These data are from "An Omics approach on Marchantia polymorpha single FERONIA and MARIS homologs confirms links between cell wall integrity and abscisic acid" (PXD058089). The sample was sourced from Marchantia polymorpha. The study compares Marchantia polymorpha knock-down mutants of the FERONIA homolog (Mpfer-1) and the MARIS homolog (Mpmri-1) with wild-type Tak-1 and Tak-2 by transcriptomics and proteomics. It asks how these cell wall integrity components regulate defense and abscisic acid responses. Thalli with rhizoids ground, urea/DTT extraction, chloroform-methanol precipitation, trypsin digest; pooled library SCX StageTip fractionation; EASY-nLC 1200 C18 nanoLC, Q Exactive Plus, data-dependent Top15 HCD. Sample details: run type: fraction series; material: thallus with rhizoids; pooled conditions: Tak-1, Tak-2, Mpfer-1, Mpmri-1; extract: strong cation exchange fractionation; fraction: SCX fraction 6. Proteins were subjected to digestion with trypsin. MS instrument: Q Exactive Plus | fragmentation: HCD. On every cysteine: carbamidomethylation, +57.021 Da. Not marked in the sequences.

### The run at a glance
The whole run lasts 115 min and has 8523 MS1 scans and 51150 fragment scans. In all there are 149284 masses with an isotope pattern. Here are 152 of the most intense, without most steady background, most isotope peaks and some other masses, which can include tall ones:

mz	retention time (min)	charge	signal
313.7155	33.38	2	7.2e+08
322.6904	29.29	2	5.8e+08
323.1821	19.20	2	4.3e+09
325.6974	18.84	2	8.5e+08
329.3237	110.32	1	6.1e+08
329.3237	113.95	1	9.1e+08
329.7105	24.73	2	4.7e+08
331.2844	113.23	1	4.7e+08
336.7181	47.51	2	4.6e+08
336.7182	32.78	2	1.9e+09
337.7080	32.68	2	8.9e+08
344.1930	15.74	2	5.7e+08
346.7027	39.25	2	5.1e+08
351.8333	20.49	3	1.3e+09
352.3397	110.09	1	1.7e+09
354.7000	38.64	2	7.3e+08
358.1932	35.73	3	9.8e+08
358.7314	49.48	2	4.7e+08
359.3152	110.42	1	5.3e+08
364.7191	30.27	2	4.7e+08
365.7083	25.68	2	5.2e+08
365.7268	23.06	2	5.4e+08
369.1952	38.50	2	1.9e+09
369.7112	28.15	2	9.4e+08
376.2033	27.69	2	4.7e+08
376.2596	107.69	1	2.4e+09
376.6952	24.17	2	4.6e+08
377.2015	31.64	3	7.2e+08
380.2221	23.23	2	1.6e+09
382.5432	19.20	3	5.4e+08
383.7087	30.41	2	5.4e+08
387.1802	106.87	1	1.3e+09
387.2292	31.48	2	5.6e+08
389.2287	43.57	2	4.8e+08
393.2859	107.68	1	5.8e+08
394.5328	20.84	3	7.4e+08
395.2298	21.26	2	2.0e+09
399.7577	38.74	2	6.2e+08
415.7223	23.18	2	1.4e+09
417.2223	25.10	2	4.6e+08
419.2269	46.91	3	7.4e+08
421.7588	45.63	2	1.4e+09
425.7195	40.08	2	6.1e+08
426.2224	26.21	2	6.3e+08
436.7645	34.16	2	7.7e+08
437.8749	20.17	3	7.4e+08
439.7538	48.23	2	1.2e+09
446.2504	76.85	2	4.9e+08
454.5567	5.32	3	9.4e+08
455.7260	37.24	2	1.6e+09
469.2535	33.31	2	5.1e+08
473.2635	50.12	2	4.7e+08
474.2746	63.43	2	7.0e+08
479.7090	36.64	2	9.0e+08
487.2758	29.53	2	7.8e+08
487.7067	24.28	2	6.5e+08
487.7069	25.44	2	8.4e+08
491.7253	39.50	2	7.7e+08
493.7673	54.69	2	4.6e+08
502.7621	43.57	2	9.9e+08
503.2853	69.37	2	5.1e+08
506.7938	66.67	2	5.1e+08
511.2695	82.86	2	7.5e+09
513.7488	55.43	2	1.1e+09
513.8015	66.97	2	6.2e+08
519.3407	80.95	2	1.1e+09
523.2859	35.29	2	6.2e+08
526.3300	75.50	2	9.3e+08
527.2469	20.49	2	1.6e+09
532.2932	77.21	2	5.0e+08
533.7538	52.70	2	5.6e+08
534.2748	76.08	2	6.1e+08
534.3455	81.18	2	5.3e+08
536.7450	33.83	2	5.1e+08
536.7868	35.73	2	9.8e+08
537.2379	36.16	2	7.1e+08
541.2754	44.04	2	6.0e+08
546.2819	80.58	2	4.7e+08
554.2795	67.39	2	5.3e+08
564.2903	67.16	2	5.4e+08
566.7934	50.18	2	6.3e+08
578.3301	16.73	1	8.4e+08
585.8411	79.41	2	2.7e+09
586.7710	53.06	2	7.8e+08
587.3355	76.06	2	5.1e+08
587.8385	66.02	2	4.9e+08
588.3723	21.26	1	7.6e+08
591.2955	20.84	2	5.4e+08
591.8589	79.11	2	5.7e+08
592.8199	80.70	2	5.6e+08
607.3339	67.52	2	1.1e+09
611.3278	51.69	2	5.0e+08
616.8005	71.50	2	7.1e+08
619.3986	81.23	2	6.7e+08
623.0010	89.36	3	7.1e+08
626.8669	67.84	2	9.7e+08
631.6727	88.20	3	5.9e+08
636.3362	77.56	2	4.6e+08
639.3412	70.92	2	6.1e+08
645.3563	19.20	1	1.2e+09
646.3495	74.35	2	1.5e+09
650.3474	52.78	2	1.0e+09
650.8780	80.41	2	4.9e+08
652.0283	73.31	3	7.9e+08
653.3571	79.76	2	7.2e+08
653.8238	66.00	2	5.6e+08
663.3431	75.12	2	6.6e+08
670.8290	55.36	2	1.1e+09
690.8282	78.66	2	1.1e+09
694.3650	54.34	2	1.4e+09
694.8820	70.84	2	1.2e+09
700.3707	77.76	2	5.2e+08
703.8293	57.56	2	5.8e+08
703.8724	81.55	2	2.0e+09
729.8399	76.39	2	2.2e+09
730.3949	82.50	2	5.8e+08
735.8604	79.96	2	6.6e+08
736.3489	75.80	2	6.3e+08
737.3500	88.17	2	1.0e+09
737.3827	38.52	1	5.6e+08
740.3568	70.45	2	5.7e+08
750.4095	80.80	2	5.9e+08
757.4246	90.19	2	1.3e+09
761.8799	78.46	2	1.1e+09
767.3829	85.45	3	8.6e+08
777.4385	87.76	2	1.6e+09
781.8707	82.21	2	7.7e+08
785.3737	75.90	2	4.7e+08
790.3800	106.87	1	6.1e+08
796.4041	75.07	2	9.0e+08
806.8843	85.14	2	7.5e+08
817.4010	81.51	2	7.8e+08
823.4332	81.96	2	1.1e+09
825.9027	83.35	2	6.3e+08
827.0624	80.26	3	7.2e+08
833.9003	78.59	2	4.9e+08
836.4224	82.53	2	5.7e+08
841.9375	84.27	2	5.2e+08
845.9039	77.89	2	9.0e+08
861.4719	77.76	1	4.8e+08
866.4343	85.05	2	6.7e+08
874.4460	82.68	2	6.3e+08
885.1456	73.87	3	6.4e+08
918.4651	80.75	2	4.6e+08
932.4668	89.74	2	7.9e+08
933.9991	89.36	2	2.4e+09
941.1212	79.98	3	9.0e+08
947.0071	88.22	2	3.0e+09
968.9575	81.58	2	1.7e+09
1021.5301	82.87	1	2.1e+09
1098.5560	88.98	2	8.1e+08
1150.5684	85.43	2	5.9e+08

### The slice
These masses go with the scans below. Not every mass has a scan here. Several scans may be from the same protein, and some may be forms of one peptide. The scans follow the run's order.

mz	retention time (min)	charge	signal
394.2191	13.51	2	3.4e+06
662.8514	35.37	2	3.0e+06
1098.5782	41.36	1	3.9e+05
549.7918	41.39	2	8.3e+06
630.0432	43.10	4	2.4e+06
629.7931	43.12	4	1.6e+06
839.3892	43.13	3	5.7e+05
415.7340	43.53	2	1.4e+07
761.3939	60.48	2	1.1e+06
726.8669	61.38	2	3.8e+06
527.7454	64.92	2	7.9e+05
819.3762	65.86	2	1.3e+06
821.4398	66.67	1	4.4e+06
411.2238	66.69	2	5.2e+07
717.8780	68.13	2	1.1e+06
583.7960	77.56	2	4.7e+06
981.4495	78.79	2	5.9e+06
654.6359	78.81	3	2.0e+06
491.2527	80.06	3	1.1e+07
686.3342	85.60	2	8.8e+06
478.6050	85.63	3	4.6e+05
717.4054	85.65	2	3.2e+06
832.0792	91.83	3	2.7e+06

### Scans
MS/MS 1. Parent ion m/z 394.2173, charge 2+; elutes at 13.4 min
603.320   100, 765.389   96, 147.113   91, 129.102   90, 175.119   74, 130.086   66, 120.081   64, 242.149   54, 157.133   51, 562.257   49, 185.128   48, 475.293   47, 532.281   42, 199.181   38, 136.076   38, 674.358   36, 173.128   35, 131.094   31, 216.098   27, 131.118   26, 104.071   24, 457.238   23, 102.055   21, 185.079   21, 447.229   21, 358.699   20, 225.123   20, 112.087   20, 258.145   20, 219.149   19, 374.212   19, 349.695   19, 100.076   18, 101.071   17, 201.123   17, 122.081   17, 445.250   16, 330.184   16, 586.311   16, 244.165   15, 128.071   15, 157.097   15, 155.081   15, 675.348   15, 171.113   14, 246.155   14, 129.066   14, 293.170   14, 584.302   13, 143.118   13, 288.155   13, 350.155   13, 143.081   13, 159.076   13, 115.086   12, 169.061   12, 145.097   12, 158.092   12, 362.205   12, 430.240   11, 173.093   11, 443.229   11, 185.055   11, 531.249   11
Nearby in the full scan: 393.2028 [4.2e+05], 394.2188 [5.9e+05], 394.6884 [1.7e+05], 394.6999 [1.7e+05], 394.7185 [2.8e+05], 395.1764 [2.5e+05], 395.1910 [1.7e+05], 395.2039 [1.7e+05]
Peptide: no reliable match

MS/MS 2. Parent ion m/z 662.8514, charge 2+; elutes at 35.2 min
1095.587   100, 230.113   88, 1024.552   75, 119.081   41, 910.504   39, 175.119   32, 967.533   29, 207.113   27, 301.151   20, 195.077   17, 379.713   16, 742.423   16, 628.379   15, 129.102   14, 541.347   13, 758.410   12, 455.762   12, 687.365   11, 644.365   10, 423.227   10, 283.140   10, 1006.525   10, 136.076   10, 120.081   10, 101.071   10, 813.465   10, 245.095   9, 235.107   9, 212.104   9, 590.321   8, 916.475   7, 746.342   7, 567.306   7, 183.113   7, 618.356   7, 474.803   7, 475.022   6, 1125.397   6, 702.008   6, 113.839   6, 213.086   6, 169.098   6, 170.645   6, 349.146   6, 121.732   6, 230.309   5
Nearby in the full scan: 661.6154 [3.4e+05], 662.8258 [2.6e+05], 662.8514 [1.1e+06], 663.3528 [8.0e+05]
Peptide: TQAGGPANSGPLVR
Certainty: 99%
From: BTB domain-containing protein (AXG93_3005s1200, A0A176WM81)
Peak identities:
101.071 → immonium Q
169.098 → PA internal
175.119 → y1
212.104 → b2-H2O
213.086 → b2-NH3
230.113 → b2
283.140 → b3-H2O
301.151 → b3
455.762 → y9++
541.347 → y5
628.379 → y6
742.423 → y7
813.465 → y8
910.504 → y9
967.533 → y10
1006.525 → y11-H2O
1024.552 → y11
1095.587 → y12

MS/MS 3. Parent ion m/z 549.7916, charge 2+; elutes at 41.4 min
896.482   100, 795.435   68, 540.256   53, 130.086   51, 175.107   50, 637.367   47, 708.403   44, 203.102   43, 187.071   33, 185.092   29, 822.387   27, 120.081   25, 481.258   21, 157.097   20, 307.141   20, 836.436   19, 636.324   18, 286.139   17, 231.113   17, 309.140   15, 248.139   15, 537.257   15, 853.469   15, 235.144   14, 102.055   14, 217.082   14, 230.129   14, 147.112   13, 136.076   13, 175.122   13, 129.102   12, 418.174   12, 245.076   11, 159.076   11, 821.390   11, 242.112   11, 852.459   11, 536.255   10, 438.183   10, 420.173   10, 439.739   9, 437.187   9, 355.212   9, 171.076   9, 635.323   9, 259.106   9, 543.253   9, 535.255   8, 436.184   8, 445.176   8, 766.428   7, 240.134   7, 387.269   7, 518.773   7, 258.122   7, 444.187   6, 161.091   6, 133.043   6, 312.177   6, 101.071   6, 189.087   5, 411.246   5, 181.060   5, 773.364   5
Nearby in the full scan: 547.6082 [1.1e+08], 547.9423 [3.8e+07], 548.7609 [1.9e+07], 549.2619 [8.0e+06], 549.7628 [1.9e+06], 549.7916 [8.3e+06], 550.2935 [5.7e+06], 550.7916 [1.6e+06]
Peptide: TTTSASYVLR
Certainty: 99%
From: HMG box domain-containing protein (AXG93_285s1370, A0A176VRM0)
Peak identities:
136.076 → immonium Y
175.107 → a2
185.092 → b2-H2O
203.102 → b2
286.139 → b3-H2O
387.269 → y3
439.739 → y8-H2O++
637.367 → y5
708.403 → y6
795.435 → y7
896.482 → y8

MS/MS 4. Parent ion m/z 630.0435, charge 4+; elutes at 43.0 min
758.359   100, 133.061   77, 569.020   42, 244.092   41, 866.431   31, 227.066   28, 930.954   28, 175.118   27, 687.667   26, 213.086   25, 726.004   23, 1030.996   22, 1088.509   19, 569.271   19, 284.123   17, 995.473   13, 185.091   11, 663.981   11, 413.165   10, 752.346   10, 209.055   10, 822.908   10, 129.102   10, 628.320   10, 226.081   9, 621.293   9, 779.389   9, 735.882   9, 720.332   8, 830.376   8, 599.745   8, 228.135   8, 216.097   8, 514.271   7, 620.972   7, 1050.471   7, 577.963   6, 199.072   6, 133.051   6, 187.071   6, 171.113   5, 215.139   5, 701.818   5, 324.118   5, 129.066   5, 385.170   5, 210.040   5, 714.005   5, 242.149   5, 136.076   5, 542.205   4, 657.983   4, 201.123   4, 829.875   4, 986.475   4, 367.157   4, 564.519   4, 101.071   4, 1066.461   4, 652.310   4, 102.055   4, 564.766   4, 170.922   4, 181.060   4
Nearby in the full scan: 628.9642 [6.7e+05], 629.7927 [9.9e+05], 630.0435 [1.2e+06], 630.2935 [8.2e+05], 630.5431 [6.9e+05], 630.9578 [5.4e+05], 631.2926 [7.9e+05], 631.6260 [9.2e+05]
Peptide: DQPDAEESSSSKLDRPEGNLADR as its M+1 isotope
Certainty: 99%
From: Fe2OG dioxygenase domain-containing protein (Mp_1g16590, A0AAF6AQW4)
Peak identities:
101.071 → immonium Q
102.055 → immonium E
175.118 → y1
185.091 → PD-CO internal
187.071 → DA internal
213.086 → PD internal
216.097 → a2
226.081 → b2-H2O
227.066 → b2-NH3
228.135 → NL internal
244.092 → b2
284.123 → PDA internal
324.118 → b3-NH3
413.165 → PDAE internal
514.271 → y9++
542.205 → PDAEE internal
569.020 → y21++++
569.271 → y21++++ isotope
577.963 → y16+++
620.972 → y17+++
628.320 → y11++
663.981 → y18+++
687.667 → y19+++
726.004 → y20+++
735.882 → y13++
758.359 → y21+++
779.389 → y14++
822.908 → y15++
866.431 → y16++
930.954 → y17++
986.475 → y18-H2O++
995.473 → y18++
1030.996 → y19++
1088.509 → y20++

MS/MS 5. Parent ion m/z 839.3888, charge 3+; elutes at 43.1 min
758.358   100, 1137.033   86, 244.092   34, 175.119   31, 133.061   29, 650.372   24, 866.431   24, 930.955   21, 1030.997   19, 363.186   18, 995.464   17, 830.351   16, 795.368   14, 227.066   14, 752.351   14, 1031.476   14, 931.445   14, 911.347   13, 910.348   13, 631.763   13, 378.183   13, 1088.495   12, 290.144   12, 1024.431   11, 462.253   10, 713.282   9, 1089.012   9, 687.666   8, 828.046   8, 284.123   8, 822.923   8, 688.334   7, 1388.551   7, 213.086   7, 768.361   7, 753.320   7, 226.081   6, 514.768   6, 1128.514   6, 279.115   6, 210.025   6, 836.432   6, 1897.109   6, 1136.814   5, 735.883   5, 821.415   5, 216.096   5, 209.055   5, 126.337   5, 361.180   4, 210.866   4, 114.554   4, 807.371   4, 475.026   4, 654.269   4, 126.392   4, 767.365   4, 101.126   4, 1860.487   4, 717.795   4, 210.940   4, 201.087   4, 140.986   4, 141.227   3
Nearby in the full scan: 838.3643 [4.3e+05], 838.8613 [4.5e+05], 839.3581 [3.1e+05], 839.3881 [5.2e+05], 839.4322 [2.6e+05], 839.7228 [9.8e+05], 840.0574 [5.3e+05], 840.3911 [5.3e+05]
Peptide: DQPDAEESSSSKLDRPEGNLADR
Certainty: 99%
From: Fe2OG dioxygenase domain-containing protein (Mp_1g16590, A0AAF6AQW4)
Peak identities:
175.119 → y1
216.096 → a2
226.081 → b2-H2O
227.066 → b2-NH3
244.092 → b2
284.123 → PDA internal
290.144 → y2
361.180 → y3
735.883 → y13++
758.358 → y21+++
822.923 → y15++
866.431 → y16++
930.955 → y17++
995.464 → y18++
1030.997 → y19++
1088.495 → y20++
1128.514 → y21-NH3++
1137.033 → y21++

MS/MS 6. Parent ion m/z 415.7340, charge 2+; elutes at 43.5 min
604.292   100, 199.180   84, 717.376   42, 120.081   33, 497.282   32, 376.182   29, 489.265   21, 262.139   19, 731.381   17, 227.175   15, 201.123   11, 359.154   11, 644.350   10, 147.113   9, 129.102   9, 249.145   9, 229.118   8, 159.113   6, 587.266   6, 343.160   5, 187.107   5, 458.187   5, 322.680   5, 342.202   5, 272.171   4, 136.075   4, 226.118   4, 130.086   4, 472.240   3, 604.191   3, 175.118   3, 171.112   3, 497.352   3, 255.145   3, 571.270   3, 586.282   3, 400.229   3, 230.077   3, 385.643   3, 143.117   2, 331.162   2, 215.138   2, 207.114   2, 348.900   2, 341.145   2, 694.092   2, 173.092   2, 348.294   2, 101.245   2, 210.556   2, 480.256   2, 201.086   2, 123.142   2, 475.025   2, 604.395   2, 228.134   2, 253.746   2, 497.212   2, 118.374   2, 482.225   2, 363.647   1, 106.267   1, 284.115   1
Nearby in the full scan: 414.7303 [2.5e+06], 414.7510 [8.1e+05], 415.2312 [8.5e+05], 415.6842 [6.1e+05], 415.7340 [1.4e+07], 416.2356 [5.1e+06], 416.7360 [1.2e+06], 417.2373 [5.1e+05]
Peptide: LLDINDK
Certainty: 99%
From: Uncharacterized protein (AXG93_2931s1250, A0A176VX81)
Peak identities:
129.102 → y1-H2O
130.086 → y1-NH3
147.113 → y1
199.180 → a2
201.123 → LD-CO internal
227.175 → b2
228.134 → IN internal
229.118 → LD internal
230.077 → ND internal
262.139 → y2
342.202 → b3
343.160 → DIN internal
359.154 → y3-NH3
376.182 → y3
458.187 → DIND internal
472.240 → y4-NH3
489.265 → y4
586.282 → y5-H2O
587.266 → y5-NH3
604.292 → y5
717.376 → y6

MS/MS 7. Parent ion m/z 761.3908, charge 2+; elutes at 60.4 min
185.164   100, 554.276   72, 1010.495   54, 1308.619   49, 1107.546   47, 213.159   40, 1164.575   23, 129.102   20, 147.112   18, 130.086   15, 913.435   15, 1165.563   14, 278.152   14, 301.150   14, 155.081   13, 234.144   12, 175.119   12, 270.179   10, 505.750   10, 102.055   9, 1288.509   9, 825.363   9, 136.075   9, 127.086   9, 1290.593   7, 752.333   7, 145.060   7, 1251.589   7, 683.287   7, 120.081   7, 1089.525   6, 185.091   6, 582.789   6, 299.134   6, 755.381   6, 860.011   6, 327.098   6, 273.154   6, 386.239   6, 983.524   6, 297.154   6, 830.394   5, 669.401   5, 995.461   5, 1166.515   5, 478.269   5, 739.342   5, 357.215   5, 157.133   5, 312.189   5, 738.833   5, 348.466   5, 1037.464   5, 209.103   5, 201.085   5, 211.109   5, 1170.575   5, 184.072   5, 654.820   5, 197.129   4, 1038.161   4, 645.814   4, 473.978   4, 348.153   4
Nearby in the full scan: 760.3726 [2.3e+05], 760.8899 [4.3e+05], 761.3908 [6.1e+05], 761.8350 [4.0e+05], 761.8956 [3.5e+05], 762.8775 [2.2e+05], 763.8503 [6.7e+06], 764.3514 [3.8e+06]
Peptide: no peptide assigned

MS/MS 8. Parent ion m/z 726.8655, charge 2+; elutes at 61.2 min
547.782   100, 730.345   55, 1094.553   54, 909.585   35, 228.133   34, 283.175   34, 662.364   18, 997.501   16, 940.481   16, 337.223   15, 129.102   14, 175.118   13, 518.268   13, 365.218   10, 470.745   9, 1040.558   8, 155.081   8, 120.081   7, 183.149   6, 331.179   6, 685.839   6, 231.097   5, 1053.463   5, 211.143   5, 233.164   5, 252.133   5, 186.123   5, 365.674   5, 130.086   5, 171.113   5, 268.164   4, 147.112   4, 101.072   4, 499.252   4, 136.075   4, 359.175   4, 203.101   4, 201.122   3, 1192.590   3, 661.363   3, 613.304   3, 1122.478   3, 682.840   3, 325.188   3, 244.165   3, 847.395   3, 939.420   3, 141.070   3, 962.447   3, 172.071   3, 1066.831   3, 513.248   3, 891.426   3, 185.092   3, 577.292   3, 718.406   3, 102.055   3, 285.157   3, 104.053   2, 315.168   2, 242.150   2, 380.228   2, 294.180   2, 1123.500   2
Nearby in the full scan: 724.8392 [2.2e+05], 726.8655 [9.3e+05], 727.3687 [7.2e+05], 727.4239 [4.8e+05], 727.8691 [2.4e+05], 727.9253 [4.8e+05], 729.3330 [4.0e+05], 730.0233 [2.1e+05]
Peptide: IGGMPGPLPDSQQR
Certainty: 99%
From: Fe2OG dioxygenase domain-containing protein (Mp_1g16590, A0AAF6AQW4)
Peak identities:
101.072 → immonium Q
104.053 → immonium M
155.081 → PG internal
171.113 → b2
175.118 → y1
183.149 → PL-CO internal
211.143 → PL internal
228.133 → b3
252.133 → PGP internal
268.164 → GPL internal
331.179 → a4
359.175 → b4
365.218 → PGPL internal
470.745 → y8++
499.252 → y9++
513.248 → b6
518.268 → y4
547.782 → y10++
613.304 → y11++
730.345 → y6
940.481 → y8
997.501 → y9
1094.553 → y10

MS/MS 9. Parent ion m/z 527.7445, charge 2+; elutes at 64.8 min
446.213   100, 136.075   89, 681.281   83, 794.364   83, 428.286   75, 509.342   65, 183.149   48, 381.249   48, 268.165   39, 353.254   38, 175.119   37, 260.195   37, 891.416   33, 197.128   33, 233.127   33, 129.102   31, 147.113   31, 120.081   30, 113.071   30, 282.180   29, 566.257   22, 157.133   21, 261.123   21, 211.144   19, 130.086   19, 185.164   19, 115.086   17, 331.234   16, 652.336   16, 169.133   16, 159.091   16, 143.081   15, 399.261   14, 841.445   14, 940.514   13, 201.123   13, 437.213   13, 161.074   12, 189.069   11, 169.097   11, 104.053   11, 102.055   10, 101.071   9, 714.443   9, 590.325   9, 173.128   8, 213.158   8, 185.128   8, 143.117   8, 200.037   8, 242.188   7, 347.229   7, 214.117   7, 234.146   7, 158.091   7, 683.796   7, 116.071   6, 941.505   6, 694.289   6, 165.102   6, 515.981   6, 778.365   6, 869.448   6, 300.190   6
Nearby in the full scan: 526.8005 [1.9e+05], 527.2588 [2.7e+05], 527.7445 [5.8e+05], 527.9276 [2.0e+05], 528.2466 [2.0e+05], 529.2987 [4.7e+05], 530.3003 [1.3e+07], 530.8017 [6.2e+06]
Peptide: YPLDEFDR
Certainty: 99%
From: non-specific serine/threonine protein kinase (AXG93_402s1230, A0A176WC02)
Peak identities:
102.055 → immonium E
120.081 → immonium F
136.075 → immonium Y
158.091 → y1-NH3
175.119 → y1
233.127 → a2
261.123 → b2
437.213 → y3
446.213 → y7++
566.257 → y4
681.281 → y5
794.364 → y6
891.416 → y7

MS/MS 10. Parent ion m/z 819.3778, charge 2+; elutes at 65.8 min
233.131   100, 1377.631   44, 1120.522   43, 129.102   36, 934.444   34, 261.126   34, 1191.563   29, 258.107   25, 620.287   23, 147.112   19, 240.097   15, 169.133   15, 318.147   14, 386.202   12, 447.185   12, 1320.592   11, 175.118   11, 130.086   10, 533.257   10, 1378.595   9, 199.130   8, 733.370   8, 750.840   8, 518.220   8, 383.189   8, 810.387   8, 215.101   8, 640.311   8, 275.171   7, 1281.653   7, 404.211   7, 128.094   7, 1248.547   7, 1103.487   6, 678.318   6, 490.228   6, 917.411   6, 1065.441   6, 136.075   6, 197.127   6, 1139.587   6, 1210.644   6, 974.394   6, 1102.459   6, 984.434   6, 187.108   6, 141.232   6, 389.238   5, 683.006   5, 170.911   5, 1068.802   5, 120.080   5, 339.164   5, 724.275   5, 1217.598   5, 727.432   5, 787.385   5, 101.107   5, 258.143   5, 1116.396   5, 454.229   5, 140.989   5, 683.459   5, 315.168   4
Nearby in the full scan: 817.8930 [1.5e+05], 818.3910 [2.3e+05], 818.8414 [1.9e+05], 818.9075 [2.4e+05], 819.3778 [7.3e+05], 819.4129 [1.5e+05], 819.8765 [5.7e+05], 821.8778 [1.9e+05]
Peptide: M[+15.9949]IGEAWNSLSEEQK
Certainty: 99%
From: HMG box domain-containing protein (AXG93_285s1370, A0A176VRM0)
Peak identities:
101.107 → immonium K
129.102 → y1-H2O
130.086 → y1-NH3
147.112 → y1
197.127 → b2-CH4SO
233.131 → a2
240.097 → EQ-H2O internal
258.107 → EQ internal
258.143 → y2-NH3
261.126 → b2
275.171 → y2
318.147 → b3
383.189 → b4-CH4SO
386.202 → y3-H2O
404.211 → y3
447.185 → b4
454.229 → b5-CH4SO
490.228 → a5
518.220 → b5
533.257 → y4
620.287 → y5
640.311 → b6-CH4SO
733.370 → y6
917.411 → y8-NH3
934.444 → y8
1103.487 → y9-NH3
1120.522 → y9
1191.563 → y10
1320.592 → y11
1377.631 → y12

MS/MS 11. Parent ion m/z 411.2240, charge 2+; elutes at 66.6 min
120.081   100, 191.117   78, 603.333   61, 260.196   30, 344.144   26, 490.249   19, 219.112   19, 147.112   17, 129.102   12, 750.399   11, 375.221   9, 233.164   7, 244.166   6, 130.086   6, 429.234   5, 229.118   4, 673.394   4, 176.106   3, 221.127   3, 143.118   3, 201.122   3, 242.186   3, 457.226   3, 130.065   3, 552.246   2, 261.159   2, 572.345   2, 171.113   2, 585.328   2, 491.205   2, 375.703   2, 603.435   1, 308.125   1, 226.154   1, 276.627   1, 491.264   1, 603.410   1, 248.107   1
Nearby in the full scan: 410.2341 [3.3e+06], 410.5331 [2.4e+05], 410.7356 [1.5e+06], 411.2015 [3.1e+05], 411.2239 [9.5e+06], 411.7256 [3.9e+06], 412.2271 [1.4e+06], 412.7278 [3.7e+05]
Peptide: AFLDDLK
Certainty: 99%
From: Uncharacterized protein (AXG93_2931s1250, A0A176VX81)
Peak identities:
120.081 → immonium F
129.102 → y1-H2O
130.086 → y1-NH3
147.112 → y1
191.117 → a2
201.122 → LD-CO internal
219.112 → b2
229.118 → LD internal
233.164 → FL-CO internal
242.186 → y2-H2O
260.196 → y2
261.159 → FL internal
344.144 → LDD internal
375.221 → y3
375.703 → y6++
457.226 → LDDL internal
490.249 → y4
585.328 → y5-H2O
603.333 → y5
750.399 → y6

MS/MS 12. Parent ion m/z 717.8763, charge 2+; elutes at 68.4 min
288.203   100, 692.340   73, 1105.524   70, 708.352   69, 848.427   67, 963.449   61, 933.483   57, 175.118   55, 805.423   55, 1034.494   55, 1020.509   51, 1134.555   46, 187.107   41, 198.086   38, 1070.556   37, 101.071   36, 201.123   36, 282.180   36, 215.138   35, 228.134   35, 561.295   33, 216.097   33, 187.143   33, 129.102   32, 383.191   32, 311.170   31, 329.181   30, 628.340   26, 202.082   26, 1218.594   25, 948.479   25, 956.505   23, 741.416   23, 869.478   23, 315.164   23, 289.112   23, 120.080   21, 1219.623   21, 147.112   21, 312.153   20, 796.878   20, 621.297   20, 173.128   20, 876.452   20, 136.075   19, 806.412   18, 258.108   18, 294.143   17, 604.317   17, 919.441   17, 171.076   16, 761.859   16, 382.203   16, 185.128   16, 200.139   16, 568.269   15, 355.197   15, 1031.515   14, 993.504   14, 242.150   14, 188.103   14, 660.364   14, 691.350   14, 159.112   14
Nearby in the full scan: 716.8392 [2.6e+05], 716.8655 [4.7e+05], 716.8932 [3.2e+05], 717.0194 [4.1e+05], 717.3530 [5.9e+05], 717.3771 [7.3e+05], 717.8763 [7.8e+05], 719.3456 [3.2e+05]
Peptide: VSINSGAIAM[+15.9949]ADLR as its M+1 isotope
Certainty: 99%
From: BTB domain-containing protein (AXG93_3005s1200, A0A176WM81)
Peak identities:
159.112 → a2
175.118 → y1
187.107 → b2
198.086 → SGA-H2O internal
216.097 → SGA internal
242.150 → GAI internal
282.180 → b3-H2O
288.203 → y2
315.164 → SIN internal
329.181 → SGAI internal
621.297 → y5
628.340 → y6-CH4SO
692.340 → y6
805.423 → y7
869.478 → y9-CH4SO
876.452 → y8
933.483 → y9
1020.509 → y10
1031.515 → b11
1070.556 → y11-CH4SO
1134.555 → y11

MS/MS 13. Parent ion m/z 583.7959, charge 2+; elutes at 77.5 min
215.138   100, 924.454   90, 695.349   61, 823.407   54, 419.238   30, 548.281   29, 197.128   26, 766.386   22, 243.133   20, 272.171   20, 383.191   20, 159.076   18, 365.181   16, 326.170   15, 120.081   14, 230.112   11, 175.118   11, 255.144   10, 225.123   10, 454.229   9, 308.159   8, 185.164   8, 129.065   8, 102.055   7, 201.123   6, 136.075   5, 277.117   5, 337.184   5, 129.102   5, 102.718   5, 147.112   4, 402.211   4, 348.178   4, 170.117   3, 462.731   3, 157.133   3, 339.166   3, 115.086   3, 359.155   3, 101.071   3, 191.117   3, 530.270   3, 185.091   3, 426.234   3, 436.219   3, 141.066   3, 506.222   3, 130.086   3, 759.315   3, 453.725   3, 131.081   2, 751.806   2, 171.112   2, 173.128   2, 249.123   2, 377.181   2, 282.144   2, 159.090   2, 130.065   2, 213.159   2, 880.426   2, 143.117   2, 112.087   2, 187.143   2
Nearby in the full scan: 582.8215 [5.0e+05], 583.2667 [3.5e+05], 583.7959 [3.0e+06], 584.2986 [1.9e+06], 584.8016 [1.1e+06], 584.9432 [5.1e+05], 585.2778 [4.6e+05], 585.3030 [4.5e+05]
Peptide: EITGAFEFPR
Certainty: 99%
From: HMG box domain-containing protein (AXG93_285s1370, A0A176VRM0)
Peak identities:
101.071 → GA-CO internal
102.055 → a1
112.087 → immonium R-NH3
120.081 → immonium F
129.065 → GA internal
131.081 → TG-CO internal
141.066 → TG-H2O internal
159.076 → TG internal
175.118 → y1
215.138 → a2
225.123 → b2-H2O
230.112 → TGA internal
243.133 → b2
249.123 → FE-CO internal
255.144 → y2-NH3
272.171 → y2
277.117 → FE internal
326.170 → b3-H2O
348.178 → y5++
377.181 → TGAF internal
383.191 → b4-H2O
402.211 → y3-NH3
419.238 → y3
453.725 → y8-H2O++
454.229 → b5-H2O
462.731 → y8++
530.270 → y4-H2O
548.281 → y4
695.349 → y5
766.386 → y6
823.407 → y7
924.454 → y8

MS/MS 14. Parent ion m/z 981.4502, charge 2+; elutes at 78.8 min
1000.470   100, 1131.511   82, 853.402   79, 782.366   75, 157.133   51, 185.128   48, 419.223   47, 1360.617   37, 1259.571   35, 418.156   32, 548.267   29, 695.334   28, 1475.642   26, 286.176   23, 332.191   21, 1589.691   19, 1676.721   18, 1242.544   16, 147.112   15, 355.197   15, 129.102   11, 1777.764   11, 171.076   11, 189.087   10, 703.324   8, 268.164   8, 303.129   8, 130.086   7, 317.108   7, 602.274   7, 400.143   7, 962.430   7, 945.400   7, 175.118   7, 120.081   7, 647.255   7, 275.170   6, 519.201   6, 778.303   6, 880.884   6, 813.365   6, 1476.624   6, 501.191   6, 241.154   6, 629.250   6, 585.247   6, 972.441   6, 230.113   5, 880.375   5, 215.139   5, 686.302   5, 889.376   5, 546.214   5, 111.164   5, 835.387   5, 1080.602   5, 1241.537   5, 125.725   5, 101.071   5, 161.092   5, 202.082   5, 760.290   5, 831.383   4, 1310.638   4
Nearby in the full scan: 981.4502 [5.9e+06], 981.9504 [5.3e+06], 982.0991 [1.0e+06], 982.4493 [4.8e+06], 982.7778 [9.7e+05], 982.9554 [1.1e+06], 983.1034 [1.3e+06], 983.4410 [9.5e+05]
Peptide: AITSNDTQMFASFESGQK
Certainty: 99%
From: BTB domain-containing protein (AXG93_3005s1200, A0A176WM81)
Peak identities:
101.071 → immonium Q
120.081 → immonium F
129.102 → y1-H2O
130.086 → y1-NH3
147.112 → y1
157.133 → a2
161.092 → TS-CO internal
171.076 → TS-H2O internal
185.128 → b2
189.087 → TS internal
202.082 → SN internal
215.139 → IT internal
230.113 → TQ internal
268.164 → b3-H2O
275.170 → y2
286.176 → b3
303.129 → TSN internal
317.108 → SND internal
332.191 → y3
355.197 → b4-H2O
418.156 → TSND internal
419.223 → y4
548.267 → y5
585.247 → b6-NH3
602.274 → b6
686.302 → b7-NH3
695.334 → y6
703.324 → b7
782.366 → y7
813.365 → b8-H2O
831.383 → b8
835.387 → y8-H2O
853.402 → y8
880.375 → y16-H2O++
880.884 → y16-H2O++ isotope
945.400 → b9-NH3
962.430 → b9
972.441 → precursor-H2O++
1000.470 → y9
1131.511 → y10
1242.544 → y11-NH3
1259.571 → y11
1360.617 → y12
1475.642 → y13
1589.691 → y14
1676.721 → y15
1777.764 → y16

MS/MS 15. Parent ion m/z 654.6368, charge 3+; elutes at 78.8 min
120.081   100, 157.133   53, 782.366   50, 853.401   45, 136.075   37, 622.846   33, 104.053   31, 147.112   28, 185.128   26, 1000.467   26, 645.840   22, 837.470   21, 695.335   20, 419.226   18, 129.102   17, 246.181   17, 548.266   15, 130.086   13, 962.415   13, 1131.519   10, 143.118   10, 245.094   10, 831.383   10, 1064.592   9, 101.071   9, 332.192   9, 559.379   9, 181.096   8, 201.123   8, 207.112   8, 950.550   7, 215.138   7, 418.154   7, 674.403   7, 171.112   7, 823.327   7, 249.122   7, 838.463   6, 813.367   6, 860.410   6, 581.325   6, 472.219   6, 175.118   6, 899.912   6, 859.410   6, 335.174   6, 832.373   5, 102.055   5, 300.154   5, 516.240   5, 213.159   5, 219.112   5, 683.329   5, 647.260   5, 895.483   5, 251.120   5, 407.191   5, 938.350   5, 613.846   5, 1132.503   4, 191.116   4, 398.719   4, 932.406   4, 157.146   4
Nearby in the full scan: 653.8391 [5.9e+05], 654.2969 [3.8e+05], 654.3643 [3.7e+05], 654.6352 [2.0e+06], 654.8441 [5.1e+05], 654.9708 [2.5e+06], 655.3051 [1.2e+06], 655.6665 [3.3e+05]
The same neutral mass as scan 14, in a different charge state and at about the same time. The peaks in common include that scan's y3, y4, y5, y6, y7, y8, y9 and y10.
Peptide: AITSNDTQMFASFESGQK
Certainty: 99%
From: BTB domain-containing protein (AXG93_3005s1200, A0A176WM81)
Peak identities:
101.071 → immonium Q
102.055 → immonium E
104.053 → immonium M
120.081 → immonium F
129.102 → y1-H2O
130.086 → y1-NH3
147.112 → y1
157.133 → a2
185.128 → b2
191.116 → FA-CO internal
215.138 → IT internal
219.112 → FA internal
332.192 → y3
418.154 → TSND internal
419.226 → y4
548.266 → y5
695.335 → y6
782.366 → y7
813.367 → b8-H2O
831.383 → b8
853.401 → y8
962.415 → b9
1000.467 → y9
1131.519 → y10

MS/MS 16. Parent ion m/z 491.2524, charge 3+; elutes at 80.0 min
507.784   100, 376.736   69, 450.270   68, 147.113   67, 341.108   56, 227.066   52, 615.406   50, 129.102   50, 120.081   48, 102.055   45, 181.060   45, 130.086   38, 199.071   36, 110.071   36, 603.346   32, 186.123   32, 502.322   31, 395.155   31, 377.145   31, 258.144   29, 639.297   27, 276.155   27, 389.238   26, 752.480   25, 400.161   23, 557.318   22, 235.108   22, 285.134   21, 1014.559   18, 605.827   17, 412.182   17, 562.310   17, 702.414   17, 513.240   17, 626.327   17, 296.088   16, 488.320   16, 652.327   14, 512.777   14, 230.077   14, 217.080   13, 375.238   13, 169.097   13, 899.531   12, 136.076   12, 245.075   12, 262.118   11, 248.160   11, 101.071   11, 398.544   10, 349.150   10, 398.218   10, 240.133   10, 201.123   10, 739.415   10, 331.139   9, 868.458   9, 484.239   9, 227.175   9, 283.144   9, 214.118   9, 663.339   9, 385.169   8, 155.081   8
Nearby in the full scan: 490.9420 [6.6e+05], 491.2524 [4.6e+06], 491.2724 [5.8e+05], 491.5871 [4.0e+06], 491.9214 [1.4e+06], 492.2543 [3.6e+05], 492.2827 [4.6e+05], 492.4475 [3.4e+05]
Peptide: EDNVDFHLLLEK
Certainty: 99%
From: Uncharacterized protein (AXG93_2931s1250, A0A176VX81)
Peak identities:
102.055 → a1
110.071 → immonium H
120.081 → immonium F
129.102 → y1-H2O
130.086 → y1-NH3
147.113 → y1
186.123 → NV-CO internal
214.118 → NV internal
217.080 → a2
227.066 → b2-H2O
227.175 → LL internal
230.077 → DN internal
245.075 → b2
258.144 → y2-H2O
276.155 → y2
285.134 → FH internal
341.108 → b3-H2O
376.736 → y6++
389.238 → y3
398.218 → FHL internal
400.161 → DFH internal
450.270 → y7++
502.322 → y4
507.784 → y8++
557.318 → y9++
605.827 → y10-NH3++
615.406 → y5
663.339 → y11-NH3++
899.531 → y7
1014.559 → y8

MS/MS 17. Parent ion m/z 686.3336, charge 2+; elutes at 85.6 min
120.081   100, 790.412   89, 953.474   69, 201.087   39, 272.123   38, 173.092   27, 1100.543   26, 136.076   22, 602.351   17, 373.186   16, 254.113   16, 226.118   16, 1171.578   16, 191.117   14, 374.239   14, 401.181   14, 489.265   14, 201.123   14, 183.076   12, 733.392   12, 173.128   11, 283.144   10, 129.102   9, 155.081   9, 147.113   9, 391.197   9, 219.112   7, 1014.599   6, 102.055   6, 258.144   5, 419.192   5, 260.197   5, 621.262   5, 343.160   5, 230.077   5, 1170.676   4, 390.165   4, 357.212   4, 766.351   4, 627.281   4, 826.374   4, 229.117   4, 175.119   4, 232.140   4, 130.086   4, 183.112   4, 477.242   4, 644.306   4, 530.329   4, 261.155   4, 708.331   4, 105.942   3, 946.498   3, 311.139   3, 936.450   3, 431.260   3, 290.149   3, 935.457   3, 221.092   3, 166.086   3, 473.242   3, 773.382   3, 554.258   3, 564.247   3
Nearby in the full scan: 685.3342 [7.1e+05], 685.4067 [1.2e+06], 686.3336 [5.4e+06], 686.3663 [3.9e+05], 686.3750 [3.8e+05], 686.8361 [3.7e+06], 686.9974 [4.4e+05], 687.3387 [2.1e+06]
Peptide: EAAFYGMLDNLK
Certainty: 99%
From: BTB domain-containing protein (AXG93_3005s1200, A0A176WM81)
Peak identities:
102.055 → a1
120.081 → immonium F
129.102 → y1-H2O
130.086 → y1-NH3
136.076 → immonium Y
147.113 → y1
173.092 → a2
183.076 → b2-H2O
191.117 → AF-CO internal
201.087 → b2
201.123 → LD-CO internal
219.112 → AF internal
221.092 → YG internal
229.117 → LD internal
230.077 → DN internal
254.113 → b3-H2O
260.197 → y2
272.123 → b3
283.144 → FY-CO internal
290.149 → AAF internal
311.139 → FY internal
343.160 → LDN internal
357.212 → y3-NH3
374.239 → y3
391.197 → a4
401.181 → b4-H2O
419.192 → b4
477.242 → y8++
489.265 → y4
564.247 → b5-H2O
602.351 → y5
621.262 → b6-H2O
733.392 → y6
773.382 → y7-NH3
790.412 → y7
935.457 → y8-H2O
936.450 → y8-NH3
953.474 → y8
1100.543 → y9
1171.578 → y10

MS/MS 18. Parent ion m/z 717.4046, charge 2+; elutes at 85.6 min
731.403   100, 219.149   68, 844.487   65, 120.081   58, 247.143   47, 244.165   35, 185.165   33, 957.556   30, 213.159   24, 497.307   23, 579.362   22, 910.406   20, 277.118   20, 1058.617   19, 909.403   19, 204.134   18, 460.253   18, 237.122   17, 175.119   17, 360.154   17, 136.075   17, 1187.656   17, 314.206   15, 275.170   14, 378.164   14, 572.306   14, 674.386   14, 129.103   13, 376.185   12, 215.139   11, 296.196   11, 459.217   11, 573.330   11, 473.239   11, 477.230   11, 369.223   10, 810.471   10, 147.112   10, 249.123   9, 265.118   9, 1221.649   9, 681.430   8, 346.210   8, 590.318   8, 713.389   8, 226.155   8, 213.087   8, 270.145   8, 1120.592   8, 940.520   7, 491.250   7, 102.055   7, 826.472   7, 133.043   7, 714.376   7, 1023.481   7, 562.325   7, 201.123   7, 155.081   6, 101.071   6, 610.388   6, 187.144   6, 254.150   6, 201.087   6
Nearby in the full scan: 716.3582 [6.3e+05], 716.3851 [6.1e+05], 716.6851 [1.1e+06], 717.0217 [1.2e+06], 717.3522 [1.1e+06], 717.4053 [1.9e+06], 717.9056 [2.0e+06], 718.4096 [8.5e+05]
Peptide: VFETLLGTINAAGK
Certainty: 99%
From: BTB domain-containing protein (AXG93_3005s1200, A0A176WM81)
Peak identities:
102.055 → immonium E
120.081 → immonium F
129.103 → y1-H2O
147.112 → y1
187.144 → TL-CO internal
204.134 → y2
215.139 → TL internal
219.149 → a2
247.143 → b2
249.123 → FE-CO internal
275.170 → y3
277.118 → FE internal
346.210 → y4
360.154 → FET-H2O internal
376.185 → b3
378.164 → FET internal
459.217 → b4-H2O
460.253 → y5
477.230 → b4
491.250 → FETL internal
562.325 → a5
572.306 → b5-H2O
573.330 → y6
590.318 → b5
674.386 → y7
713.389 → y8-H2O
714.376 → y8-NH3
731.403 → y8
826.472 → y9-H2O
844.487 → y9
1058.617 → y11
1187.656 → y12

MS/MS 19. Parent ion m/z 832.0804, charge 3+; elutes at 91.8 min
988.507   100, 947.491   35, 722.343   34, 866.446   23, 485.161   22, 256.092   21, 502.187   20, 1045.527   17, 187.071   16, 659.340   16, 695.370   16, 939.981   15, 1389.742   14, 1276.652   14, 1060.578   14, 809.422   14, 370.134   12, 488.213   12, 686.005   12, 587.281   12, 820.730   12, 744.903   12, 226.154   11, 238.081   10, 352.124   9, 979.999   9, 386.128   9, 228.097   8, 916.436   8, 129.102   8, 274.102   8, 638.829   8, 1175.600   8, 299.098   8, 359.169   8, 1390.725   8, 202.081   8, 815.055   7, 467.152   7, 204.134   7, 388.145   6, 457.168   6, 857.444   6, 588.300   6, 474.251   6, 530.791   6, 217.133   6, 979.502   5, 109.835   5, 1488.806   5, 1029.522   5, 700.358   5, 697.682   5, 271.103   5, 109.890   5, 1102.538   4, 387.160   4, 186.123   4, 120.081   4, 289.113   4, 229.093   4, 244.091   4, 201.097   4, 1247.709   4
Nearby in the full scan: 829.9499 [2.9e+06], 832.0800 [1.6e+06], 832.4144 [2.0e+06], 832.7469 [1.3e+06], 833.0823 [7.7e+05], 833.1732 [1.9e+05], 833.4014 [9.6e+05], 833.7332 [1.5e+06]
Peptide: unassigned

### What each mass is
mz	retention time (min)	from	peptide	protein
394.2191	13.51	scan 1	not assigned	-
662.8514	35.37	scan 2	TQAGGPANSGPLVR	BTB domain-containing protein (A0A176WM81)
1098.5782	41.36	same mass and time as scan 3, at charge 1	TTTSASYVLR	HMG box domain-containing protein (A0A176VRM0)
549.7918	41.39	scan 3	TTTSASYVLR	HMG box domain-containing protein (A0A176VRM0)
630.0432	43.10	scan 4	DQPDAEESSSSKLDRPEGNLADR as its M+1 isotope	Fe2OG dioxygenase domain-containing protein (A0AAF6AQW4)
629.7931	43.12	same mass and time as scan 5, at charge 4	DQPDAEESSSSKLDRPEGNLADR	Fe2OG dioxygenase domain-containing protein (A0AAF6AQW4)
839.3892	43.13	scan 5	DQPDAEESSSSKLDRPEGNLADR	Fe2OG dioxygenase domain-containing protein (A0AAF6AQW4)
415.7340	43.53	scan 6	LLDINDK	Uncharacterized protein (A0A176VX81)
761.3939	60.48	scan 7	not assigned	-
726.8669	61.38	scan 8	IGGMPGPLPDSQQR	Fe2OG dioxygenase domain-containing protein (A0AAF6AQW4)
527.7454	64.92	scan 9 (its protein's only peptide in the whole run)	YPLDEFDR	non-specific serine/threonine protein kinase (A0A176WC02) (rests on one peptide)
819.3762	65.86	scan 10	M[+15.9949]IGEAWNSLSEEQK	HMG box domain-containing protein (A0A176VRM0)
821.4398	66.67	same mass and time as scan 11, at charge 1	AFLDDLK	Uncharacterized protein (A0A176VX81)
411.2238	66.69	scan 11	AFLDDLK	Uncharacterized protein (A0A176VX81)
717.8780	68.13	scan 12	VSINSGAIAM[+15.9949]ADLR as its M+1 isotope	BTB domain-containing protein (A0A176WM81)
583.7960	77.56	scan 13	EITGAFEFPR	HMG box domain-containing protein (A0A176VRM0)
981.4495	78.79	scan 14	AITSNDTQMFASFESGQK	BTB domain-containing protein (A0A176WM81)
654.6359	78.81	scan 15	AITSNDTQMFASFESGQK	BTB domain-containing protein (A0A176WM81)
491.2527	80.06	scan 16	EDNVDFHLLLEK	Uncharacterized protein (A0A176VX81)
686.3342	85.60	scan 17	EAAFYGMLDNLK	BTB domain-containing protein (A0A176WM81)
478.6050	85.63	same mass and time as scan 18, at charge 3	VFETLLGTINAAGK	BTB domain-containing protein (A0A176WM81)
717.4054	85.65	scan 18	VFETLLGTINAAGK	BTB domain-containing protein (A0A176WM81)
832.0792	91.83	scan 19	not assigned	-

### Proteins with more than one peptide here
- Scans 2, 12, 14, 15, 17 and 18: 5 peptides of BTB domain-containing protein (AXG93_3005s1200, A0A176WM81). These scans cover residues 2-15, 36-49, 102-113, 231-248 and 353-366 of its 497 residues.
- Scans 3, 10 and 13: 3 peptides of HMG box domain-containing protein (AXG93_285s1370, A0A176VRM0). These scans cover residues 136-155 and 347-360 of its 527 residues.
- Scans 4, 5 and 8: 2 peptides of Fe2OG dioxygenase domain-containing protein (Mp_1g16590, A0AAF6AQW4). These scans cover residues 19-32 and 268-290 of its 832 residues.
- Scans 6, 11 and 16: 3 peptides of Uncharacterized protein (AXG93_2931s1250, A0A176VX81). These scans cover residues 266-272, 315-326 and 349-355 of its 395 residues.